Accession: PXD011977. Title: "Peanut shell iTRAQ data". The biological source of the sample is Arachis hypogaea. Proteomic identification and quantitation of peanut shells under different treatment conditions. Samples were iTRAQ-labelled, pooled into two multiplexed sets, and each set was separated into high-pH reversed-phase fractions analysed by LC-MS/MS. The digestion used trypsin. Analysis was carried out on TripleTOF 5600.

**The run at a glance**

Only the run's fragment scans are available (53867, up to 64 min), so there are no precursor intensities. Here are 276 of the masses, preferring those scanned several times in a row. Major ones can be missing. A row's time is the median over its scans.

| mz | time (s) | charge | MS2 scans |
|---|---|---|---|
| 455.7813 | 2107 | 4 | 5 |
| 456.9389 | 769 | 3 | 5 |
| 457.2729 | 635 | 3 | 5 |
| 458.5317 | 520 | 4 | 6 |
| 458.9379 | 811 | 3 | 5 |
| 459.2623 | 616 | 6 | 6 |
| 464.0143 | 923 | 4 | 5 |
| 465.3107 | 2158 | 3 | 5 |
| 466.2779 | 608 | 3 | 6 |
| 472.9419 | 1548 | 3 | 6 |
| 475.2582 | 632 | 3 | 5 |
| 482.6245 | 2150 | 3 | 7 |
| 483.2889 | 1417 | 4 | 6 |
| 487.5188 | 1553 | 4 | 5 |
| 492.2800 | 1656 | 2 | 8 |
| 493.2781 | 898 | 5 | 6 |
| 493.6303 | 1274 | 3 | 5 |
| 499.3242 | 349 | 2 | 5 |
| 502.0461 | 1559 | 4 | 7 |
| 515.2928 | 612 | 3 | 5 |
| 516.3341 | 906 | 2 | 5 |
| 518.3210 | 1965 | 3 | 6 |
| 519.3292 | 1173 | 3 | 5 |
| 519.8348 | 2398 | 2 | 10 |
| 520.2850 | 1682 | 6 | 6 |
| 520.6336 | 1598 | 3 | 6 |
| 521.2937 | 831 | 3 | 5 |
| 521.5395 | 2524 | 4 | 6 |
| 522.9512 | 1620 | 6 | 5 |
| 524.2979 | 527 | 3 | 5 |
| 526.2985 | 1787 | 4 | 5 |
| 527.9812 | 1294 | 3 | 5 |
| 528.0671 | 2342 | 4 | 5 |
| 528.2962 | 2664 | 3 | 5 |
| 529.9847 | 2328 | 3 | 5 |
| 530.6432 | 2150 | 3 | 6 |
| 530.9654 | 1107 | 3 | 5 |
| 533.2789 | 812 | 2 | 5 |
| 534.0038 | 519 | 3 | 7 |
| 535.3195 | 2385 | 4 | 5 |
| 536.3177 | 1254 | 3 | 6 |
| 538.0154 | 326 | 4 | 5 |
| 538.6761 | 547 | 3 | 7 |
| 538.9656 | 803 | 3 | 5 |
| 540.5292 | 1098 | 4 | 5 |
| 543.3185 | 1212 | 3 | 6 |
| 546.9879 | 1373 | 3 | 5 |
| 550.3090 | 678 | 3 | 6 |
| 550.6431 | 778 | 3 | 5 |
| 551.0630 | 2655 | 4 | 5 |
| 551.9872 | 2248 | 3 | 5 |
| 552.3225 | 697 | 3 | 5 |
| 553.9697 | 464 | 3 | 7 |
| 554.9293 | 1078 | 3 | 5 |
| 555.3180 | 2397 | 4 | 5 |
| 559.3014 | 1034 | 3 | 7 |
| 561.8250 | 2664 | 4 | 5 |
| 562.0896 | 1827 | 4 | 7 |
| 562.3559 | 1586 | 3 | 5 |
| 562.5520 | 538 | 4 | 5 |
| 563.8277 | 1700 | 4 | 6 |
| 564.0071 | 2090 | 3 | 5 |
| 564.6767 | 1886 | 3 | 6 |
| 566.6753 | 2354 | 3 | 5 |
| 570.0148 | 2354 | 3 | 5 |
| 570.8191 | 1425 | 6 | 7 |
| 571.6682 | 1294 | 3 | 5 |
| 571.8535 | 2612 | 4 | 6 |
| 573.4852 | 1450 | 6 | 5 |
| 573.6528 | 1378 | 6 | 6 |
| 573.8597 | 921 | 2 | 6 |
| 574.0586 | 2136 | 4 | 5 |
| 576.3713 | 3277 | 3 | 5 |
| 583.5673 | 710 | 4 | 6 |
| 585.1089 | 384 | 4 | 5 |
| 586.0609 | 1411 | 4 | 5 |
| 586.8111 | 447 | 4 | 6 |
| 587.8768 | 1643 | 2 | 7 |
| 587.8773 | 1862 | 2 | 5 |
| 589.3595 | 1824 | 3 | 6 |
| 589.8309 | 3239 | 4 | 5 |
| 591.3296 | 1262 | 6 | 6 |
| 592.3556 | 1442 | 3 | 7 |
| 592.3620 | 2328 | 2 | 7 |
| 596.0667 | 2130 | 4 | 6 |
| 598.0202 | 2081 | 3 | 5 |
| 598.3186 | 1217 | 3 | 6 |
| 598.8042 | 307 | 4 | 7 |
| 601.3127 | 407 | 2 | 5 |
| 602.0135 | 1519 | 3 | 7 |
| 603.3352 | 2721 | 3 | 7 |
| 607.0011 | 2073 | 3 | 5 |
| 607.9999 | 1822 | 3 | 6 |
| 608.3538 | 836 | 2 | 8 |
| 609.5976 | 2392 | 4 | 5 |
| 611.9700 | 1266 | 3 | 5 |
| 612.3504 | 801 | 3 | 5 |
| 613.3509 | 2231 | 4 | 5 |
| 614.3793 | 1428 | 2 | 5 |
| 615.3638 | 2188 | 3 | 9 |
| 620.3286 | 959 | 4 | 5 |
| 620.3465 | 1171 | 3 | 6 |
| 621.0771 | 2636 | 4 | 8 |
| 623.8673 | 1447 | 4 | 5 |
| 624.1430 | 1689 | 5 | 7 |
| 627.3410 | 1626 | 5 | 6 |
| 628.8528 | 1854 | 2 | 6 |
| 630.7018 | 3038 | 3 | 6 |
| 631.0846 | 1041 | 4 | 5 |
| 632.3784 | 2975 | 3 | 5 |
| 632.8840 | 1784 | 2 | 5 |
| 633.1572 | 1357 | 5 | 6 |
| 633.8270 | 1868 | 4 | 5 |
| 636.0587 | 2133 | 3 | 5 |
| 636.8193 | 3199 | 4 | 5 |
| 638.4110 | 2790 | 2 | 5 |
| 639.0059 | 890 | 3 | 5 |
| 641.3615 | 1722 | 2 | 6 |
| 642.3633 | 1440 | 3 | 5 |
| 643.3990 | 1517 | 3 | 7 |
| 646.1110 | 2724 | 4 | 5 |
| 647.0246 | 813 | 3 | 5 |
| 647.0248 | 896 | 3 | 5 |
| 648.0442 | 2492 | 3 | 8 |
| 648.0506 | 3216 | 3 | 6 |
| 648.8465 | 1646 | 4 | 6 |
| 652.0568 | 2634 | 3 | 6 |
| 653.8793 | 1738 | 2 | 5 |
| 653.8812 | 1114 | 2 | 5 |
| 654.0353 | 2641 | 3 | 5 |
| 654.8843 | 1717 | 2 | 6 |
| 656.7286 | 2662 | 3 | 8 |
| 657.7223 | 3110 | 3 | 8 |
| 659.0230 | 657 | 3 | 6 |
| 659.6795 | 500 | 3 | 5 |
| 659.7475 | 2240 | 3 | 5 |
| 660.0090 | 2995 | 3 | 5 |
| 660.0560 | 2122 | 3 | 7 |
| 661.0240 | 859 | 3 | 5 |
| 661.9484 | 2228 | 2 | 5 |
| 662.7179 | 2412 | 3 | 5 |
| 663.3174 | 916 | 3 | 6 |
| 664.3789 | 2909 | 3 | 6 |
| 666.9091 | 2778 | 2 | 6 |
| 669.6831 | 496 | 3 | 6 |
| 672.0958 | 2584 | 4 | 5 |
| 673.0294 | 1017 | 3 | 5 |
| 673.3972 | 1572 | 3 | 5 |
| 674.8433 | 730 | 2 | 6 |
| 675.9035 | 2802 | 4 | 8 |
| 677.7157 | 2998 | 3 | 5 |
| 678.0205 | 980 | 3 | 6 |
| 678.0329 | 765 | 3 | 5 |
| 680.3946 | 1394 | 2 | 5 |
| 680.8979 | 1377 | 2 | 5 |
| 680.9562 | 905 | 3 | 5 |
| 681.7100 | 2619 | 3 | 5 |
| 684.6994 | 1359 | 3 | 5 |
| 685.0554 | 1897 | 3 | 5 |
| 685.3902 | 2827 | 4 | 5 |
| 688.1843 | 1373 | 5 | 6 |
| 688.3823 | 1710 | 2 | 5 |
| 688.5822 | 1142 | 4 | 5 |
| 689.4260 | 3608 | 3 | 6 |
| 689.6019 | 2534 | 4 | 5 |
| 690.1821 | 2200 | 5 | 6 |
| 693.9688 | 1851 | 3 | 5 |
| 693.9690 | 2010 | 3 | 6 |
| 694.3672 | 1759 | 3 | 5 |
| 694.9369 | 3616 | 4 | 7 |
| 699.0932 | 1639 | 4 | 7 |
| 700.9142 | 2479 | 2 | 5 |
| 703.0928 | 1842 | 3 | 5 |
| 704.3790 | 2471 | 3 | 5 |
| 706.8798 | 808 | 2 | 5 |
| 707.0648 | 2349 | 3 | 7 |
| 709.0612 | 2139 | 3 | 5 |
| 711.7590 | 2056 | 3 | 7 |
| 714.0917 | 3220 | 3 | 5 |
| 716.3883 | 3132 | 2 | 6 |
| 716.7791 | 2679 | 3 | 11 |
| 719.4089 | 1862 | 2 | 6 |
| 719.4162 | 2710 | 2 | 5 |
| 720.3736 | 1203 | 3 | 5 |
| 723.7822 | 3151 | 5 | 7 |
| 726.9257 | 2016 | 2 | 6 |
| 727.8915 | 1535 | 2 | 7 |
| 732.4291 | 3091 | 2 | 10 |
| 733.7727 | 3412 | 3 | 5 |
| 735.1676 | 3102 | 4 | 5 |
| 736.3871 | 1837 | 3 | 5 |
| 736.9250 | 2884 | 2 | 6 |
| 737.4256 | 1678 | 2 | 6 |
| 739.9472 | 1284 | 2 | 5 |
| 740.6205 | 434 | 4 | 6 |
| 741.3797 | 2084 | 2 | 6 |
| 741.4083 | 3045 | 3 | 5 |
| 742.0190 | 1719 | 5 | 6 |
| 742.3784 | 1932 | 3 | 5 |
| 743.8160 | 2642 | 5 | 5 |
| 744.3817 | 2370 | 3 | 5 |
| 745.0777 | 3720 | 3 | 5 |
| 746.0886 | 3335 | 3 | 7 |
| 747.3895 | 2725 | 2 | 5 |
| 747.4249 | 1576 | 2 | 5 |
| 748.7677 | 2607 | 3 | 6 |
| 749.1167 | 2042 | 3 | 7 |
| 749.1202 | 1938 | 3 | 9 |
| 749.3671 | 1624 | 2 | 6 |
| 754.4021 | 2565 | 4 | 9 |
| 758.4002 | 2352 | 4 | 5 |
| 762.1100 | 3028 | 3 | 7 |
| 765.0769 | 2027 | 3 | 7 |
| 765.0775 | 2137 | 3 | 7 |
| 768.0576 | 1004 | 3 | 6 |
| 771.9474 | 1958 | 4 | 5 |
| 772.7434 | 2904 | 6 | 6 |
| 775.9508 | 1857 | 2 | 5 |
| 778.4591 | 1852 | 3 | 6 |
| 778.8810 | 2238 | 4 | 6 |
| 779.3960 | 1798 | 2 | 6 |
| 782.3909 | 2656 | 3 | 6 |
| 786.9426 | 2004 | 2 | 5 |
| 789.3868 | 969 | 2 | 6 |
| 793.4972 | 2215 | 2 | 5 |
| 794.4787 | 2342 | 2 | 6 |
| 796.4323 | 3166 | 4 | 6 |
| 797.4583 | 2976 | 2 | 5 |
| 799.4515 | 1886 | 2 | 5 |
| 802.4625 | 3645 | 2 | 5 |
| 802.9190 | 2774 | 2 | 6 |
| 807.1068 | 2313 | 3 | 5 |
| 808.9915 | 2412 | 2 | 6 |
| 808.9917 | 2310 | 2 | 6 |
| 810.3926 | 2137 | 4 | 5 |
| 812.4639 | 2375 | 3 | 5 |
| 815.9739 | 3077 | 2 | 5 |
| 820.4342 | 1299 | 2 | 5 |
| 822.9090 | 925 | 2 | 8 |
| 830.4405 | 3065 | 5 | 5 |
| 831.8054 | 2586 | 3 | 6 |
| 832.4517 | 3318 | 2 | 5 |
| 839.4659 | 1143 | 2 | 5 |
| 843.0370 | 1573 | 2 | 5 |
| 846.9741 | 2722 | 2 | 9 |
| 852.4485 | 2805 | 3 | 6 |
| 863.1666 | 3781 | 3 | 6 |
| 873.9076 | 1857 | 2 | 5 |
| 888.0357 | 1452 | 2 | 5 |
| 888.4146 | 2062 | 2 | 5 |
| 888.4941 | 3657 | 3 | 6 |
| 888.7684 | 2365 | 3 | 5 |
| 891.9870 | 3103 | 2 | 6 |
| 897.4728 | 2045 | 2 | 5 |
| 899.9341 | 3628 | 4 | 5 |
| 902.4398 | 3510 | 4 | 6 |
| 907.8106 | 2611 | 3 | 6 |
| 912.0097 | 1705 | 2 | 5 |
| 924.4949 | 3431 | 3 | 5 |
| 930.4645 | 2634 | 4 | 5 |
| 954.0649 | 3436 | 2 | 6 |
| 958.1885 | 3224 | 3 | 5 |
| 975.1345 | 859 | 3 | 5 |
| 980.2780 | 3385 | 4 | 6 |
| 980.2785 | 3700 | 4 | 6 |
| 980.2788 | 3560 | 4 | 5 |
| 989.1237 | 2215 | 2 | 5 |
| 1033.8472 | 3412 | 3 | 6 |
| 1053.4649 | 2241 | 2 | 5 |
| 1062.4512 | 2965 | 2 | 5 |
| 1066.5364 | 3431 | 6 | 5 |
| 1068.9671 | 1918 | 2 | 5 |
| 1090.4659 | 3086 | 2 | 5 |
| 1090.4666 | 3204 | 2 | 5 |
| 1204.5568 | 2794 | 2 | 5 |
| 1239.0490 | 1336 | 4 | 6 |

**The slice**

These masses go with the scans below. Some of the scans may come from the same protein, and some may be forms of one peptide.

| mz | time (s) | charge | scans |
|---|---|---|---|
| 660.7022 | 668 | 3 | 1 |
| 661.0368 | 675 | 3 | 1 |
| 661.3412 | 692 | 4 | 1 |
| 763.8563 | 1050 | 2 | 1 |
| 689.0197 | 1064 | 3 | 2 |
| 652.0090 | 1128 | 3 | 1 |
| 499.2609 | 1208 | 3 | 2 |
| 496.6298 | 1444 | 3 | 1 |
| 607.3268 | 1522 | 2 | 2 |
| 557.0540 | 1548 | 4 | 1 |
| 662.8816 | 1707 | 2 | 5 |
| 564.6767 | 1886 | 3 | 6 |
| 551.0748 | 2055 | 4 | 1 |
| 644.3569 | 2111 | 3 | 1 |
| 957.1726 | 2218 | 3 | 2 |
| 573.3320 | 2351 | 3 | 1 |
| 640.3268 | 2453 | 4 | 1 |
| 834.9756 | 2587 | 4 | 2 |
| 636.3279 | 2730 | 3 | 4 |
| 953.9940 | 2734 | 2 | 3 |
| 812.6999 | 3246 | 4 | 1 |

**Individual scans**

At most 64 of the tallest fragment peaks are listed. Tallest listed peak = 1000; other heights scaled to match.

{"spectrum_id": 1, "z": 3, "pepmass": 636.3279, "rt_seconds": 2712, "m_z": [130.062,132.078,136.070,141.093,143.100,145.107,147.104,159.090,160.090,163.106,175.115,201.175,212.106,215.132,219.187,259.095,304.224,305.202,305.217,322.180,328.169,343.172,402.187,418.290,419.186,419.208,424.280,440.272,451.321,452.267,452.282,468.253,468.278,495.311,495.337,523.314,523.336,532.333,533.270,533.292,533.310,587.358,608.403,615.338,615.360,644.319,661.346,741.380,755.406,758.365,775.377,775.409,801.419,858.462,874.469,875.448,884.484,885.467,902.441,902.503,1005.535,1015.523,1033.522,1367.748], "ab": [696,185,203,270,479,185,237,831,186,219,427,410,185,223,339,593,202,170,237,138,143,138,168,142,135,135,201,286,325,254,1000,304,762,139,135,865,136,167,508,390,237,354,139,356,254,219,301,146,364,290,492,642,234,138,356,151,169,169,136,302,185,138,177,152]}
Peak identities:
| m/z | ion |
|---|---|
| 159.090 | immonium W |
| 305.217 | intact tag |
| 419.208 | y3-NH3 |
| 468.278 | b1 |
| 533.292 | y4 |
| 587.358 | a2 |
| 615.338 | b2 |
| 644.319 | y5-NH3 |
| 661.346 | y5 |
| 758.365 | y6-NH3 |
| 775.377 | y6 |
| 801.419 | b3 |
| 874.469 | y7 |
| 1015.523 | b5-H2O |
| 1033.522 | b5 |
Match: (+304.21)-YFWTMVNQPNFR
Chance of being right: 0.99
From: Elongation factor 1-gamma (Ahy_B08g089274, A0A444XX41)

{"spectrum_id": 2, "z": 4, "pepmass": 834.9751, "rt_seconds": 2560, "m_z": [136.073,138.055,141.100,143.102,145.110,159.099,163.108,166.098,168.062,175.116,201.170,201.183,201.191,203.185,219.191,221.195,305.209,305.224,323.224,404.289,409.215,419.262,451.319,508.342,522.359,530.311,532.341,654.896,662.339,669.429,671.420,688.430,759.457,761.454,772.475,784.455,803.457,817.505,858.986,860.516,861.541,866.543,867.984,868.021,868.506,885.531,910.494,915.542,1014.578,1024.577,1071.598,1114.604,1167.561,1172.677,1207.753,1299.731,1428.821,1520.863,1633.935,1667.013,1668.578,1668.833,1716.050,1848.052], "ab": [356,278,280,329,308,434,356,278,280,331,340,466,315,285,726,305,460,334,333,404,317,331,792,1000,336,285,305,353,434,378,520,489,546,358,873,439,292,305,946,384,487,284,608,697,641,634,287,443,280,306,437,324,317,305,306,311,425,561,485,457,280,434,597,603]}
Peak identities:
| m/z | ion |
|---|---|
| 451.319 | y1 |
| 508.342 | y2 |
| 654.896 | b6²⁺ |
| 858.986 | b10-H2O²⁺ |
| 866.543 | b2 |
| 867.984 | b10²⁺ |
| 868.506 | y5-NH3 |
| 885.531 | y5 |
| 915.542 | b11-H2O²⁺ |
| 1014.578 | y6 |
| 1024.577 | b13-H2O²⁺ |
| 1207.753 | b5 |
| 1520.863 | b8 |
| 1633.935 | b9 |
| 1848.052 | b11 |
Match: (+304.21)-EK(+304.21)PMITPDITIMSVGTEITYGK(+304.21)
Chance of being right: 0.99
From: Sucrose-phosphatase (Ahy_A02g005746, A0A445E7P4)

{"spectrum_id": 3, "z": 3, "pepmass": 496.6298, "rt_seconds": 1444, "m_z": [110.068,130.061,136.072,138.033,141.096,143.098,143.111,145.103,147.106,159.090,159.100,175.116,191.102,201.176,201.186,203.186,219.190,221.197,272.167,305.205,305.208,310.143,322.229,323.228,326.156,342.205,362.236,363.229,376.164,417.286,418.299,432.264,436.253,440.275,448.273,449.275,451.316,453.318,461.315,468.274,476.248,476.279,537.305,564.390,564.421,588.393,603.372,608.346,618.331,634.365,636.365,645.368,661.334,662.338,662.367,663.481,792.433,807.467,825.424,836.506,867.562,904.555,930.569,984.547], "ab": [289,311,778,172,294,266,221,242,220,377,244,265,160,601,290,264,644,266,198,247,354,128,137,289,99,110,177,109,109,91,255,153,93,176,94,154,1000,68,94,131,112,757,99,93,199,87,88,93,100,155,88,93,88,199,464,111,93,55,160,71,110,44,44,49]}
Peak identities:
| m/z | ion |
|---|---|
| 159.090 | immonium W |
| 362.236 | b1 |
| 451.316 | y1 |
| 476.279 | b2 |
| 634.365 | a3 |
| 662.367 | b3 |
| 663.481 | y3 |
| 825.424 | b4 |
Match: (+304.21)-GNWYVLK(+304.21)
Chance of being right: 0.55
From: NADH:ubiquinone oxidoreductase intermediate-associated protein 30 domain-containing protein (Ahy_B03g068325, A0A445A9F6), if the peptide is right

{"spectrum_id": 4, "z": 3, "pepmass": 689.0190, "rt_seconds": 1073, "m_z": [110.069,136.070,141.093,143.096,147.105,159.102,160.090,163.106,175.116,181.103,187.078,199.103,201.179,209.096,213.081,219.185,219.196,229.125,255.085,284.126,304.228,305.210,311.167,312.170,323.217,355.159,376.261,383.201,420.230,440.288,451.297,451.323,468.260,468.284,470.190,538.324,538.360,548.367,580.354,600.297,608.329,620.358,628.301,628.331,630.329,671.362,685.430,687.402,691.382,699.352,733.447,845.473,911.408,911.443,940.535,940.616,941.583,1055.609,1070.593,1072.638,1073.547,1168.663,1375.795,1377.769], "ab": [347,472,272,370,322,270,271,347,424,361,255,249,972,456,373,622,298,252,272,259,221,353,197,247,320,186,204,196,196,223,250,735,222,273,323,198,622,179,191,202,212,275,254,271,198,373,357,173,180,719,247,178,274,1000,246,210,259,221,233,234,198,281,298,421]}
Peak identities:
| m/z | ion |
|---|---|
| 440.288 | a1 |
| 451.323 | y1 |
| 468.284 | b1 |
| 538.360 | y2 |
| 628.301 | b2 |
| 671.362 | a3 |
| 685.430 | y3 |
| 699.352 | b3 |
| 911.408 | b5 |
Match: (+304.21)-YC(+57.02)APDPEQDFSK(+304.21)
Chance of being right: 0.99
From: EGF-like calcium-binding domain-containing protein (Ahy_B04g071505, A0A444ZKV4)

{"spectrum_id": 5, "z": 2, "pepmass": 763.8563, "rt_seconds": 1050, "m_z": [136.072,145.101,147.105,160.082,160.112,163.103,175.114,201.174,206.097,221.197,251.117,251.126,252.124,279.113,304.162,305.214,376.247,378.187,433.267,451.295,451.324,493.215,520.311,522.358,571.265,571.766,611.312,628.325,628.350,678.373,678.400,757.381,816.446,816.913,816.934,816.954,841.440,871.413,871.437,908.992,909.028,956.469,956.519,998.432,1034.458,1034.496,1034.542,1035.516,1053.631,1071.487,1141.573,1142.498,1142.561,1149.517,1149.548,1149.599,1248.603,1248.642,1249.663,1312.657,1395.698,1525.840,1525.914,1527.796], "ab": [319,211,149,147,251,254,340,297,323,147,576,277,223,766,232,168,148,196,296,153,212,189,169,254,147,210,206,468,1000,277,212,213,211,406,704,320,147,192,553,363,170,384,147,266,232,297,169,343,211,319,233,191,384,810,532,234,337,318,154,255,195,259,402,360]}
Peak identities:
| m/z | ion |
|---|---|
| 251.117 | a2 |
| 279.113 | b2 |
| 304.162 | y2 |
| 378.187 | b3 |
| 493.215 | b4 |
| 611.312 | y5-NH3 |
| 628.350 | y5 |
| 757.381 | y6 |
| 871.437 | y7 |
| 1034.496 | y8 |
| 1149.517 | y9 |
| 1248.603 | y10 |
Match: MFVDYNEPQVER
Chance of being right: 0.99
From: Aconitate hydratase (Ahy_Scaffold1g107159, A0A444WUR2)

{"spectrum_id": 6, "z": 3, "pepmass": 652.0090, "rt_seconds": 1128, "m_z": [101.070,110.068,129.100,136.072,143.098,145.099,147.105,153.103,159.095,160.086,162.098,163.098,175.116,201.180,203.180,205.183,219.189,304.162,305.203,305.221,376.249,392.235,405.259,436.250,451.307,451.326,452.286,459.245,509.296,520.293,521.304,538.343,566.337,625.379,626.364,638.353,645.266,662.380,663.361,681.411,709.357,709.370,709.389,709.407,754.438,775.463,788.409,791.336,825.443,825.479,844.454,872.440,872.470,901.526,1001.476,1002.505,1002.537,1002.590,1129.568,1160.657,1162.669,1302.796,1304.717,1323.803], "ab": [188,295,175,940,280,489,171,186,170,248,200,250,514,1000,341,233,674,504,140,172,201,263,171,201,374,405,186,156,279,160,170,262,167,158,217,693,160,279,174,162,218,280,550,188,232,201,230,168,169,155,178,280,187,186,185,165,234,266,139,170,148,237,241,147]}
Peak identities:
| m/z | ion |
|---|---|
| 101.070 | immonium Q |
| 451.326 | y1 |
| 452.286 | b1 |
| 509.296 | b2 |
| 538.343 | y2 |
| 625.379 | y3 |
| 638.353 | b3 |
| 709.389 | b4 |
| 754.438 | y4 |
| 825.479 | y5 |
| 844.454 | a5 |
| 872.440 | b5 |
| 1001.476 | b6 |
| 1129.568 | b7 |
Match: (+304.21)-FGEAYEQAESSK(+304.21)
Chance of being right: 0.99
From: Trihelix transcription factor (Ahy_B09g095933, A0A444XH78)

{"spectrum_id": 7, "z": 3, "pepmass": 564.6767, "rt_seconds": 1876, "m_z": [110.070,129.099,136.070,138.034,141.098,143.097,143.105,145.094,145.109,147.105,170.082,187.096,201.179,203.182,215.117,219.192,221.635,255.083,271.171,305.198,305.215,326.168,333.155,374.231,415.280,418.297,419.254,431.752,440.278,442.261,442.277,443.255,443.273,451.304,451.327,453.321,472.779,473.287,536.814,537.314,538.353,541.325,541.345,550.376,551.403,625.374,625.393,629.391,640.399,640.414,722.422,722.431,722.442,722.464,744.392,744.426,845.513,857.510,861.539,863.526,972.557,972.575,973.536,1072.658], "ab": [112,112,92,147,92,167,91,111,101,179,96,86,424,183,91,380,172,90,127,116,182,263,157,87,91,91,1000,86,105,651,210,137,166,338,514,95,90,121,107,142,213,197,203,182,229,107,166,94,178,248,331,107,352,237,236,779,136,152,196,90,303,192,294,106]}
Peak identities:
| m/z | ion |
|---|---|
| 305.215 | intact tag |
| 419.254 | b1 |
| 451.327 | y1 |
| 538.353 | y2 |
| 625.374 | y3 |
| 629.391 | b3 |
| 722.431 | y4 |
| 744.426 | b4 |
| 857.510 | b5 |
Match: (+304.21)-NPLDLLPSSK(+304.21)
Chance of being right: 0.99
From: a variant or close relative of Elongation factor 1-gamma (Ahy_B08g089274, A0A444XX41)

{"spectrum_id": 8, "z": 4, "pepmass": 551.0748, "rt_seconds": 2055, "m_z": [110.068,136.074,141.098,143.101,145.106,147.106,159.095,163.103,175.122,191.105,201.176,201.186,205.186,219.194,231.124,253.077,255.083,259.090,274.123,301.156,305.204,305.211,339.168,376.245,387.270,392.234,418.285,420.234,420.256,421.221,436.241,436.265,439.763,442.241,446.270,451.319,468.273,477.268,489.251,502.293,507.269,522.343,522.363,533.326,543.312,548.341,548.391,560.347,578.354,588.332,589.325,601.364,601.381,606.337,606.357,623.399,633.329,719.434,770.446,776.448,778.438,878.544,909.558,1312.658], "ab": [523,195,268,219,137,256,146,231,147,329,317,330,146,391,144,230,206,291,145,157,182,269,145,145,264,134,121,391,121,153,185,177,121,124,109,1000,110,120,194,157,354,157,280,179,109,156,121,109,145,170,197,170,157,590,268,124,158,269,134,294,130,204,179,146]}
Peak identities:
| m/z | ion |
|---|---|
| 305.211 | intact tag |
| 420.234 | b1 |
| 439.763 | y6²⁺ |
| 451.319 | y1 |
| 489.251 | b2-H2O |
| 507.269 | b2 |
| 522.363 | y2 |
| 578.354 | a3 |
| 588.332 | b3-H2O |
| 606.337 | b3 |
| 623.399 | y3 |
| 719.434 | b4 |
| 776.448 | b5 |
Match: (+304.21)-DSVLGFSVNVPGTTAK(+304.21) selected as M+1
Chance of being right: 0.90
Alternatives: (+304.21)-DSVLGFSVN(+0.98)VPGTTAK(+304.21) (confidence 0.10)
The extra dalton could be deamidation or an isotope peak.
From: Band 7 domain-containing protein (Ahy_A01g000045, A0A445EJ85)

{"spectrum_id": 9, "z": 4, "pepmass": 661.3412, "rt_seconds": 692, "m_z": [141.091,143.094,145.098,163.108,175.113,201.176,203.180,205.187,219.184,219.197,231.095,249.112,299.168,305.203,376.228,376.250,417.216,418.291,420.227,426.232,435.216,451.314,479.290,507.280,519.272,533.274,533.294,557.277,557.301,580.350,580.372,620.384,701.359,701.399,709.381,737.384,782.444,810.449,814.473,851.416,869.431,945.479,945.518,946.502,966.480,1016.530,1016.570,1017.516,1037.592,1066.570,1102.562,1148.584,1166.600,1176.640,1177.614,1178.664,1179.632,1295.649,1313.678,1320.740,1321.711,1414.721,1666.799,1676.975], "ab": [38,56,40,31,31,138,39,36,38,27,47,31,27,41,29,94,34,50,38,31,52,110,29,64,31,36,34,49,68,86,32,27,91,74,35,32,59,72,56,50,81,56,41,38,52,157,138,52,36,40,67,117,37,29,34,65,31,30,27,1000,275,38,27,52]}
Peak identities:
| m/z | ion |
|---|---|
| 435.216 | b5²⁺ |
| 451.314 | y1 |
| 533.294 | b7²⁺ |
| 557.301 | b2 |
| 580.350 | y2 |
| 737.384 | b4-H2O |
| 810.449 | y4 |
| 851.416 | b5-H2O |
| 869.431 | b5 |
| 966.480 | b6 |
| 1148.584 | b8-H2O |
| 1166.600 | b8 |
| 1295.649 | b9-H2O |
| 1313.678 | b9 |
| 1414.721 | b10 |
Match: (+304.21)-DHPTNPVTFTSTTETEEK(+304.21)
Chance of being right: 0.99
From: 3-cyanoalanine hydratase (Ahy_A03g014866, A0A445DYT4)

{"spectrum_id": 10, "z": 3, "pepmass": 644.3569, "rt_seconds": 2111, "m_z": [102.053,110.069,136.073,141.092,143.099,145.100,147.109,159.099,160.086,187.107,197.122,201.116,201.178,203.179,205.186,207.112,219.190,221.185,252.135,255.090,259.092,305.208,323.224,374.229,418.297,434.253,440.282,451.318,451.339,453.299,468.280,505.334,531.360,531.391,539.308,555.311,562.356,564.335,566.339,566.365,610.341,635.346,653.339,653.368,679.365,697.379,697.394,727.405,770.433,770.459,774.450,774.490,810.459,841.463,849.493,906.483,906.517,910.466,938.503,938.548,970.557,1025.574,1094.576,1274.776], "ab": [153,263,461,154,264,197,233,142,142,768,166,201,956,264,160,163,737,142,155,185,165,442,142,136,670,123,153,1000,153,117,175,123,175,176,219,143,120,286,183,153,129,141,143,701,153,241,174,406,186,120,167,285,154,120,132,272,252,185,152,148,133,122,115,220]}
Peak identities:
| m/z | ion |
|---|---|
| 305.208 | intact tag |
| 451.318 | y1 |
| 539.308 | b2 |
| 566.339 | y2 |
| 635.346 | b3-H2O |
| 653.368 | b3 |
| 770.433 | y4 |
| 841.463 | y5 |
| 849.493 | b5 |
| 906.483 | b6 |
| 1025.574 | y7 |
Match: (+304.21)-FSNPVGLAAGFDK(+304.21)
Chance of being right: 0.90
From: Dihydroorotate dehydrogenase (quinone), mitochondrial (Ahy_B09g099659, A0A444XUE9)

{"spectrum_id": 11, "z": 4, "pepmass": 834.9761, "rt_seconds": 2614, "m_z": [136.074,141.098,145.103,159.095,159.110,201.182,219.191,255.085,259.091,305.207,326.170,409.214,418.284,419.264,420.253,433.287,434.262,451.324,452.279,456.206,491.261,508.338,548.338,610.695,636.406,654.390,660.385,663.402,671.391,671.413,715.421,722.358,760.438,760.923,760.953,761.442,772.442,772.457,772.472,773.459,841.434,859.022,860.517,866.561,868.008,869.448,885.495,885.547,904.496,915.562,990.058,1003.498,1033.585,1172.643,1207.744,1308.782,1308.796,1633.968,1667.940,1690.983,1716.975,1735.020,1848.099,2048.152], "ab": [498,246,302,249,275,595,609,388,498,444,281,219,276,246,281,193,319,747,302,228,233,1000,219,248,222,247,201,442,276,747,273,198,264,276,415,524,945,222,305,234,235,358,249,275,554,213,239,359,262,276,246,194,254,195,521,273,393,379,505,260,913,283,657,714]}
Same precursor as scan 2. Shared peaks include that scan's b2, b5, b9, y1, y2 and y5.
Peak identities:
| m/z | ion |
|---|---|
| 136.074 | immonium Y |
| 434.262 | b1 |
| 451.324 | y1 |
| 508.338 | y2 |
| 654.390 | y3-NH3 |
| 671.413 | y3 |
| 760.923 | b8²⁺ |
| 772.457 | y4 |
| 866.561 | b2 |
| 868.008 | b10²⁺ |
| 885.547 | y5 |
| 915.562 | b11-H2O²⁺ |
| 990.058 | b12²⁺ |
| 1033.585 | b13²⁺ |
| 1172.643 | y8 |
| 1207.744 | b5 |
| 1308.782 | b6 |
| 1633.968 | b9 |
| 1716.975 | b10-H2O |
| 1735.020 | b10 |
| 1848.099 | b11 |
| 2048.152 | b13-H2O |
Match: (+304.21)-EK(+304.21)PMITPDITIMSVGTEITYGK(+304.21)
Chance of being right: 0.99
From: Sucrose-phosphatase (Ahy_A02g005746, A0A445E7P4)

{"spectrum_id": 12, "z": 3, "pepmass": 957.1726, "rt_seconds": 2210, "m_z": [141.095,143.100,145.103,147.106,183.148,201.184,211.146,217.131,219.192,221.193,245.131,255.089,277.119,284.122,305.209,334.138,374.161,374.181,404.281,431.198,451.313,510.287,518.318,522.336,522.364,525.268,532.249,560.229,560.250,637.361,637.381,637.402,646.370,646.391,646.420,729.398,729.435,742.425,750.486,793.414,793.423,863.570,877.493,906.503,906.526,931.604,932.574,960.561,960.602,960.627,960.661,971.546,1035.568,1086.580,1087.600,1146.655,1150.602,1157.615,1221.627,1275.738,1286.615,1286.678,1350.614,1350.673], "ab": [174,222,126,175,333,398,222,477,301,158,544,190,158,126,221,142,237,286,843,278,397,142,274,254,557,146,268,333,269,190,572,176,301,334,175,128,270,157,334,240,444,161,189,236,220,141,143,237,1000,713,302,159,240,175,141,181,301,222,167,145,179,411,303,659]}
Peak identities:
| m/z | ion |
|---|---|
| 284.122 | internal GEP |
| 334.138 | internal FEG |
| 404.281 | b1 |
| 451.313 | y1 |
| 518.318 | b2 |
| 522.364 | y2 |
| 637.381 | y3 |
| 646.391 | b3 |
| 793.414 | b4 |
| 906.503 | b5 |
| 960.602 | y6 |
| 971.546 | b6-CH4SO |
| 1086.580 | b7-CH4SO |
| 1146.655 | y8 |
| 1157.615 | b8-CH4SO |
| 1221.627 | b8 |
| 1350.673 | b9 |
Match: (+304.21)-VNQM(+15.99)IEDAEPFEGEPLLDAK(+304.21)
Chance of being right: 0.99
From: Elongation factor 1-gamma (Ahy_B08g089274, A0A444XX41)

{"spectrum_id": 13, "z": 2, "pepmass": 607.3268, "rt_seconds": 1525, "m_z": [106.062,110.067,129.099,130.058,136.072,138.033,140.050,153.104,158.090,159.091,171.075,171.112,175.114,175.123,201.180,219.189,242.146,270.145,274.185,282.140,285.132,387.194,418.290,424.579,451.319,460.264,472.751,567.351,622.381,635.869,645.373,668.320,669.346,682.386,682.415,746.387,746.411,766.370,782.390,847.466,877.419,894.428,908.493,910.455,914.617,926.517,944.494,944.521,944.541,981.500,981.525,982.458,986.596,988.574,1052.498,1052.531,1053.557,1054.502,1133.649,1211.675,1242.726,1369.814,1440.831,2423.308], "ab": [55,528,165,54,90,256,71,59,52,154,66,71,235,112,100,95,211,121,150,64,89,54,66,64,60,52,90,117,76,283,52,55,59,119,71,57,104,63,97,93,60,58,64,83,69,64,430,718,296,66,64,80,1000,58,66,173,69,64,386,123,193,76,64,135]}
Peak identities:
| m/z | ion |
|---|---|
| 158.090 | y1-NH3 |
| 171.075 | b2 |
| 242.146 | a3 |
| 270.145 | b3 |
| 274.185 | y2 |
| 472.751 | y8²⁺ |
| 682.386 | b7 |
| 746.411 | y6 |
| 847.466 | y7 |
| 944.494 | y8 |
Match: (+42.01)-AGVPTTLEEVR
Chance of being right: 0.99
From: RRM domain-containing protein (Ahy_A03g016695, A0A445E492)

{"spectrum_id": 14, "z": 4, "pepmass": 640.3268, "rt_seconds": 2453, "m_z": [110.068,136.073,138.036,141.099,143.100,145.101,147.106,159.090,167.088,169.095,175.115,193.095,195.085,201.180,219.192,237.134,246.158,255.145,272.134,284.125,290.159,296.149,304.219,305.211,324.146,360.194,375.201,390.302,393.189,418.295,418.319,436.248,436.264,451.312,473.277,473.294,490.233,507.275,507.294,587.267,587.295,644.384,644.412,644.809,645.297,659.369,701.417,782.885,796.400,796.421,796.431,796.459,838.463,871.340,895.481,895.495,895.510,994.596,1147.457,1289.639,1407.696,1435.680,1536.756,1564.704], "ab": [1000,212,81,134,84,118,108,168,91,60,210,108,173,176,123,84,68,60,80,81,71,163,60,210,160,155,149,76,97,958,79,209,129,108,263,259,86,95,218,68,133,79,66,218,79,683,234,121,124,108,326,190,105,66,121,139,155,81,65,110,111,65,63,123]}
Peak identities:
| m/z | ion |
|---|---|
| 159.090 | immonium W |
| 272.134 | y2-NH3 |
| 284.125 | internal PEG |
| 305.211 | intact tag |
| 360.194 | y3 |
| 375.201 | y9³⁺ |
| 390.302 | a1 |
| 418.295 | b1 |
| 473.277 | y4 |
| 587.295 | b8²⁺ |
| 644.384 | b3 |
| 644.809 | b9²⁺ |
| 659.369 | y5 |
| 701.417 | b4 |
| 796.421 | y6 |
| 838.463 | b5 |
| 895.495 | b6 |
| 1435.680 | b10 |
| 1564.704 | b11 |
Match: (+304.21)-LPEGHGYDDFEVVHWLANR
Chance of being right: 0.99
From: Aminotransferase class I/classII large domain-containing protein (Ahy_A09g046612, A0A445BQ95)

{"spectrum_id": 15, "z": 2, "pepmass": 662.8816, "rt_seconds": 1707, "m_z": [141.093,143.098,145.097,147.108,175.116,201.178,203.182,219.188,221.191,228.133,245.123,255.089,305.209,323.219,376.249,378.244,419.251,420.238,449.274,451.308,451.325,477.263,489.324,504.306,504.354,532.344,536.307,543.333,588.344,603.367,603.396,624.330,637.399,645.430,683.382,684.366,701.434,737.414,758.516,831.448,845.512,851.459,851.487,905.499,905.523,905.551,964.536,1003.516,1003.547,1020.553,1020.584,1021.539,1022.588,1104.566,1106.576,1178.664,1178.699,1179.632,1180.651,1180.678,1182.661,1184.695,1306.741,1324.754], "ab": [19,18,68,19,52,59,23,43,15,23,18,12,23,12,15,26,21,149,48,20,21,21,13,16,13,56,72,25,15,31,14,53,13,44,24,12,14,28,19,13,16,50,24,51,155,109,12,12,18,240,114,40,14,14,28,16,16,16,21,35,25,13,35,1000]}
Peak identities:
| m/z | ion |
|---|---|
| 175.116 | y1 |
| 245.123 | y2-NH3 |
| 305.209 | intact tag |
| 588.344 | y5 |
| 624.330 | b3 |
| 701.434 | y6 |
| 737.414 | b4 |
| 851.459 | b5 |
| 964.536 | b6 |
| 1324.754 | precursor |
Match: (+304.21)-MTSLNLVSR
Chance of being right: 0.90
From: Geranylgeranyl pyrophosphate synthase (Ahy_Scaffold1g106816, A0A444WSC9)

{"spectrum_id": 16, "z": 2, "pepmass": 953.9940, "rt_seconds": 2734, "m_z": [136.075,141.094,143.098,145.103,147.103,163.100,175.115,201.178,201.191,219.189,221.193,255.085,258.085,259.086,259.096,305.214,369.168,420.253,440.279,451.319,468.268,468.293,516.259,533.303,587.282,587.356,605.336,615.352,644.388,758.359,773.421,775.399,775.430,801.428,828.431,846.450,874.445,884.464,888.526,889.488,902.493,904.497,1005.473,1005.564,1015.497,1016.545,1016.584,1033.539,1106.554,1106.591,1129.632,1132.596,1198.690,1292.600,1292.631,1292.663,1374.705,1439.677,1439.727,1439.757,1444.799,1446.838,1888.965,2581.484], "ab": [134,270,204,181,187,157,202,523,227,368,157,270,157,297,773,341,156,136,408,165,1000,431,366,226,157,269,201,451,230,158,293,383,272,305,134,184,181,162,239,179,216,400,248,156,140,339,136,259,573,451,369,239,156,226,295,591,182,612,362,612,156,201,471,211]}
Same neutral mass as scan 1, at another charge and at about the same time. The peaks in common include that scan's b1, b2, b3 and b5.
Peak identities:
| m/z | ion |
|---|---|
| 136.075 | immonium Y |
| 305.214 | intact tag |
| 440.279 | a1 |
| 468.268 | b1 |
| 516.259 | y4-NH3 |
| 587.356 | a2 |
| 615.352 | b2 |
| 758.359 | y6-NH3 |
| 773.421 | a3 |
| 775.399 | y6 |
| 801.428 | b3 |
| 874.445 | y7 |
| 884.464 | b4-H2O |
| 902.493 | b4 |
| 1015.497 | b5-H2O |
| 1033.539 | b5 |
| 1106.554 | y9 |
| 1132.596 | b6 |
| 1292.631 | y10 |
| 1374.705 | b8 |
| 1439.677 | y11 |
Match: (+304.21)-YFWTMVNQPNFR
Chance of being right: 0.99
From: Elongation factor 1-gamma (Ahy_B08g089274, A0A444XX41)

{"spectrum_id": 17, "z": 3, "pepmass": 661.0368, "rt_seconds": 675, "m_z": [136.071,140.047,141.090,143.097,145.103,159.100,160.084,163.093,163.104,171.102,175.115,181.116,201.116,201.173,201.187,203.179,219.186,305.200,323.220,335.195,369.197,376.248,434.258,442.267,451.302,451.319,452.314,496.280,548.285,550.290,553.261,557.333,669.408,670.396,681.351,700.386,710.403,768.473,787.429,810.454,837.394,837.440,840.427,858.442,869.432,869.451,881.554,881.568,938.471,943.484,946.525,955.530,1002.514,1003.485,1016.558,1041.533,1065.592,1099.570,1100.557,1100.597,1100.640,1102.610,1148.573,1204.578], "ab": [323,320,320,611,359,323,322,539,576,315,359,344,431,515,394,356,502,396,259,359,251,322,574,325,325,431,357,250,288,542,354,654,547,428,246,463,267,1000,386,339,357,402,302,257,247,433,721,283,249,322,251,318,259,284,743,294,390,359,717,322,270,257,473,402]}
Peak identities:
| m/z | ion |
|---|---|
| 442.267 | b1 |
| 550.290 | y12²⁺ |
| 669.408 | b4 |
| 700.386 | y7 |
| 768.473 | b5 |
| 787.429 | y8 |
| 840.427 | y9-H2O |
| 858.442 | y9 |
| 881.554 | b6 |
| 1002.514 | y11 |
| 1099.570 | y12 |
Match: (+304.21)-HGVAVIPGSASGSPGNLR selected as M+1
Chance of being right: 0.75
From: Aminotransferase class I/classII large domain-containing protein (Ahy_A09g046612, A0A445BQ95), if the peptide is right

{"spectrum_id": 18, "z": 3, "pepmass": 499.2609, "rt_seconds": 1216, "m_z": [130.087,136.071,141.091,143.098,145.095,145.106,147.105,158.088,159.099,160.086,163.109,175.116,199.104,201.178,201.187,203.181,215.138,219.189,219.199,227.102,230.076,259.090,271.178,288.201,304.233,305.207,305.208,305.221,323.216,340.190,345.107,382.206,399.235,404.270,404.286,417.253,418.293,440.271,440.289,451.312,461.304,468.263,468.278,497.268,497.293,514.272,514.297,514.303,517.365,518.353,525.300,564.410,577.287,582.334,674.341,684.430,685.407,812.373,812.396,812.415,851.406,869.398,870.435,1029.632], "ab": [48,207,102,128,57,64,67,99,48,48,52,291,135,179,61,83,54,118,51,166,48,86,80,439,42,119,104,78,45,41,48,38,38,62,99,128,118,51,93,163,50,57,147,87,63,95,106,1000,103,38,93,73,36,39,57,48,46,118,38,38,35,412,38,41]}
Peak identities:
| m/z | ion |
|---|---|
| 175.116 | y1 |
| 230.076 | internal GGD |
| 271.178 | y2-NH3 |
| 288.201 | y2 |
| 345.107 | internal GGDD |
| 399.235 | y3-H2O |
| 417.253 | y3 |
| 440.289 | a1 |
| 468.278 | b1 |
| 497.268 | y4-NH3 |
| 497.293 | a2 |
| 514.297 | y4 |
| 525.300 | b2 |
| 812.373 | b5 |
| 869.398 | b6 |
Match: (+304.21)-YGGDDGLPELR
Chance of being right: 0.99
From: Aminotransferase class I/classII large domain-containing protein (Ahy_A09g046612, A0A445BQ95)

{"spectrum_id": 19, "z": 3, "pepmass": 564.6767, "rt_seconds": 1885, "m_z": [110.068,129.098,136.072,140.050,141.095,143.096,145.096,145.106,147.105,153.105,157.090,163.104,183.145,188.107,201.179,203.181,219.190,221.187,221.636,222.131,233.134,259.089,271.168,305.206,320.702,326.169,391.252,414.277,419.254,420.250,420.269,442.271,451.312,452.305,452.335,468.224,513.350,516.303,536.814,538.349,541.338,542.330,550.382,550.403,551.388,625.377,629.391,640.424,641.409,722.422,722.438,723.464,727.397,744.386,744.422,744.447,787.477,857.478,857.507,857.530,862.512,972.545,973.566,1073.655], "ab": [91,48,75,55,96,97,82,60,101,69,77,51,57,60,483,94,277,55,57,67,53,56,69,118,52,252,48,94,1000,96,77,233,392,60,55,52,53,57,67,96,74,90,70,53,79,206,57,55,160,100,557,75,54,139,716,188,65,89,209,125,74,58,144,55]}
The same precursor as scan 7 and at about the same time. The peaks in common include scan 7's b1, b3, b4, b5, y2, y3 and y4.
Peak identities:
| m/z | ion |
|---|---|
| 326.169 | internal PLD |
| 419.254 | b1 |
| 451.312 | y1 |
| 516.303 | b2 |
| 538.349 | y2 |
| 625.377 | y3 |
| 629.391 | b3 |
| 722.438 | y4 |
| 727.397 | b4-NH3 |
| 744.422 | b4 |
| 857.507 | b5 |
Match: (+304.21)-NPLDLLPSSK(+304.21)
Chance of being right: 0.99
From: a variant or close relative of Elongation factor 1-gamma (Ahy_B08g089274, A0A444XX41)

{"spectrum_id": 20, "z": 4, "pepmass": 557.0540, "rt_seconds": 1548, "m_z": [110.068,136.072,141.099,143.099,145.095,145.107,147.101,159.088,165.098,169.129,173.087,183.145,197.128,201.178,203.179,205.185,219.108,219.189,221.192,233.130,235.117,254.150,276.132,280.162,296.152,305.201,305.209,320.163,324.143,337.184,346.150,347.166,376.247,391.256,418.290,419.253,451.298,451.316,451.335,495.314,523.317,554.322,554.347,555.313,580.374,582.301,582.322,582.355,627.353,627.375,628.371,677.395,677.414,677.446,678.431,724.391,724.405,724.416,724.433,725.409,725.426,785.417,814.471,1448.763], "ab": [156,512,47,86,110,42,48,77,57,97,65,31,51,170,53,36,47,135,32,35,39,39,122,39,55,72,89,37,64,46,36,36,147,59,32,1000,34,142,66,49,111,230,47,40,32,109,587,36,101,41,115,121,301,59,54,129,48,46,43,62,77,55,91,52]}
Peak identities:
| m/z | ion |
|---|---|
| 391.256 | a1 |
| 419.253 | b1 |
| 451.316 | y1 |
| 554.322 | a2 |
| 582.322 | b2 |
| 677.414 | y3 |
| 724.391 | y9²⁺ |
| 814.471 | y4 |
Match: (+304.21)-NYPVTAFQWHPEK(+304.21)
Chance of being right: 0.99
From: folate gamma-glutamyl hydrolase (Ahy_B08g092264, A0A444Y3F7)

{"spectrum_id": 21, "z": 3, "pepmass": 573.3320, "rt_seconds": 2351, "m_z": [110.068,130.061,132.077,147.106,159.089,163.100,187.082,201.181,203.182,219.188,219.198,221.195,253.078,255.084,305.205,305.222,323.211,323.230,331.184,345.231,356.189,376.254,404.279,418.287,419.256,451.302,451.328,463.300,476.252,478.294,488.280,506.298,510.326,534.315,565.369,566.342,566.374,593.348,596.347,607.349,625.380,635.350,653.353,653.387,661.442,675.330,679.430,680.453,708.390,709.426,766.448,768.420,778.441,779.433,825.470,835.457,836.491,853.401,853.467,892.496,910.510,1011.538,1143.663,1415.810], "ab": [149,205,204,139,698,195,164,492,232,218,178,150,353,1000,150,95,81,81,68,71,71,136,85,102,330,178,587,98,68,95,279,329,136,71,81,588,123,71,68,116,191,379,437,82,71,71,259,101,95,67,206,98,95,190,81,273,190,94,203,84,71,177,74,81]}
Peak identities:
| m/z | ion |
|---|---|
| 159.089 | immonium W |
| 419.256 | b1 |
| 478.294 | a2 |
| 488.280 | b2-H2O |
| 566.342 | y2 |
| 635.350 | b3-H2O |
| 653.353 | b3 |
| 679.430 | y3 |
| 766.448 | b4 |
| 825.470 | a5 |
| 835.457 | b5-H2O |
| 853.467 | b5 |
Match: (+304.21)-NSFISWIDK(+304.21)
Chance of being right: 0.99
From: PRISE-like Rossmann-fold domain-containing protein (Ahy_A05g022481, A0A445D0U4)

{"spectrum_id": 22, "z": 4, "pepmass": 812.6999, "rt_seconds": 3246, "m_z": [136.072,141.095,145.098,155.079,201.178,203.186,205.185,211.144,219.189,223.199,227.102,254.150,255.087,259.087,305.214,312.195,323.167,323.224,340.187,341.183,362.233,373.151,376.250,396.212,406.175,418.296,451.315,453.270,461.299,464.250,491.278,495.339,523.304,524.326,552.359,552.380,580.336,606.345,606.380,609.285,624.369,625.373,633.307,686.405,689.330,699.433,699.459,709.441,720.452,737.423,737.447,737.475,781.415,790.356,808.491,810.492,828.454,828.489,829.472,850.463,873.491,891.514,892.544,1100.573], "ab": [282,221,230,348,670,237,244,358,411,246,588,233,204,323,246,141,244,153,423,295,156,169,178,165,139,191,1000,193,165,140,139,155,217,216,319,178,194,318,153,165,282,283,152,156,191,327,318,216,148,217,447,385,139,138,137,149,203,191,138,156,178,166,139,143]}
Peak identities: -
Match: unknown

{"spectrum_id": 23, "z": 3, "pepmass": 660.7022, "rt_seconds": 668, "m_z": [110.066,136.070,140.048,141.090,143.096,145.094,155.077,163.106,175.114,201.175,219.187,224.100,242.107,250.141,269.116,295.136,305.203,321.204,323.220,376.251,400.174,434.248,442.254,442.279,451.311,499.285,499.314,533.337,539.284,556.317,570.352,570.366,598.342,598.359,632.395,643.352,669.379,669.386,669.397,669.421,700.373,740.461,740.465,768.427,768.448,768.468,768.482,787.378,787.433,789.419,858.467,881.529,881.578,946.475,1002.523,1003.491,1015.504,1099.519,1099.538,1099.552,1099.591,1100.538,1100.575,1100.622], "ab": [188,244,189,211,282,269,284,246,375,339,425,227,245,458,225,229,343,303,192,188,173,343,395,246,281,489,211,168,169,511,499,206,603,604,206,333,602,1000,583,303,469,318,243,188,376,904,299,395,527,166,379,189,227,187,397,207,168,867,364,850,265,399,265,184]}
Peak identities:
| m/z | ion |
|---|---|
| 442.279 | b1 |
| 499.285 | b2 |
| 539.284 | y5-NH3 |
| 556.317 | y5 |
| 570.366 | a3 |
| 598.359 | b3 |
| 643.352 | y6 |
| 669.379 | b12²⁺ |
| 669.397 | b4 |
| 700.373 | y7 |
| 768.468 | b5 |
| 1099.552 | y12 |
Match: (+304.21)-HGVAVIPGSASGSPGNLR
Chance of being right: 0.99
From: Aminotransferase class I/classII large domain-containing protein (Ahy_A09g046612, A0A445BQ95)

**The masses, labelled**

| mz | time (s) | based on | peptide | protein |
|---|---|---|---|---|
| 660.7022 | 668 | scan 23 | (+304.21)-HGVAVIPGSASGSPGNLR | Aminotransferase class I/classII large domain-containing protein (A0A445BQ95) |
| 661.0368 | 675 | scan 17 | (+304.21)-HGVAVIPGSASGSPGNLR selected as M+1 (uncertain) | Aminotransferase class I/classII large domain-containing protein (A0A445BQ95), if the peptide is right |
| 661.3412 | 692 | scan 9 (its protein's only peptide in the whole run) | (+304.21)-DHPTNPVTFTSTTETEEK(+304.21) | 3-cyanoalanine hydratase (A0A445DYT4) (rests on one peptide) |
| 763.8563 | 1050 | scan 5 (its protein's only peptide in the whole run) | MFVDYNEPQVER | Aconitate hydratase (A0A444WUR2) (rests on one peptide) |
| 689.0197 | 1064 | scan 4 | (+304.21)-YC(+57.02)APDPEQDFSK(+304.21) | EGF-like calcium-binding domain-containing protein (A0A444ZKV4) |
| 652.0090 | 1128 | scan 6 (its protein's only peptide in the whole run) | (+304.21)-FGEAYEQAESSK(+304.21) | Trihelix transcription factor (A0A444XH78) (rests on one peptide) |
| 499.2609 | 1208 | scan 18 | (+304.21)-YGGDDGLPELR | Aminotransferase class I/classII large domain-containing protein (A0A445BQ95) |
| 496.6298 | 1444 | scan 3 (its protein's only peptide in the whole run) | (+304.21)-GNWYVLK(+304.21) (uncertain) | NADH:ubiquinone oxidoreductase intermediate-associated protein 30 domain-containing protein (A0A445A9F6), if the peptide is right (rests on one peptide) |
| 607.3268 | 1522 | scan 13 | (+42.01)-AGVPTTLEEVR | RRM domain-containing protein (A0A445E492) |
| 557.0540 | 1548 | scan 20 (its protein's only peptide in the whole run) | (+304.21)-NYPVTAFQWHPEK(+304.21) | folate gamma-glutamyl hydrolase (A0A444Y3F7) (rests on one peptide) |
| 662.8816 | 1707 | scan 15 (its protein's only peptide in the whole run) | (+304.21)-MTSLNLVSR | Geranylgeranyl pyrophosphate synthase (A0A444WSC9) (rests on one peptide) |
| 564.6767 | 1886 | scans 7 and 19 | (+304.21)-NPLDLLPSSK(+304.21) | a variant or close relative of Elongation factor 1-gamma (A0A444XX41) |
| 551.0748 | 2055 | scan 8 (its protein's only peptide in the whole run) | (+304.21)-DSVLGFSVNVPGTTAK(+304.21) selected as M+1 | Band 7 domain-containing protein (A0A445EJ85) (rests on one peptide) |
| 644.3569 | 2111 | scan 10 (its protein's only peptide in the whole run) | (+304.21)-FSNPVGLAAGFDK(+304.21) | Dihydroorotate dehydrogenase (quinone), mitochondrial (A0A444XUE9) (rests on one peptide) |
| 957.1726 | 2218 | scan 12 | (+304.21)-VNQM(+15.99)IEDAEPFEGEPLLDAK(+304.21) | Elongation factor 1-gamma (A0A444XX41) |
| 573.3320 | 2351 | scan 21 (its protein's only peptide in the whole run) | (+304.21)-NSFISWIDK(+304.21) | PRISE-like Rossmann-fold domain-containing protein (A0A445D0U4) (rests on one peptide) |
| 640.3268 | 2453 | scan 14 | (+304.21)-LPEGHGYDDFEVVHWLANR | Aminotransferase class I/classII large domain-containing protein (A0A445BQ95) |
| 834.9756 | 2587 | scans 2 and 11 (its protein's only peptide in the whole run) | (+304.21)-EK(+304.21)PMITPDITIMSVGTEITYGK(+304.21) | Sucrose-phosphatase (A0A445E7P4) (rests on one peptide) |
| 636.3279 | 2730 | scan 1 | (+304.21)-YFWTMVNQPNFR | Elongation factor 1-gamma (A0A444XX41) |
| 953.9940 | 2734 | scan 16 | (+304.21)-YFWTMVNQPNFR | Elongation factor 1-gamma (A0A444XX41) |
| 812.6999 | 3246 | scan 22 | unknown | - |

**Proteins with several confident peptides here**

- Scans 1, 7, 12, 16 and 19: 3 peptides of Elongation factor 1-gamma (Ahy_B08g089274, A0A444XX41) or of its close relatives.
- Scans 14, 18 and 23: 3 peptides of Aminotransferase class I/classII large domain-containing protein (Ahy_A09g046612, A0A445BQ95). These scans cover residues 64-74 and 327-363 of its 398 residues. Scan 17 may belong here too.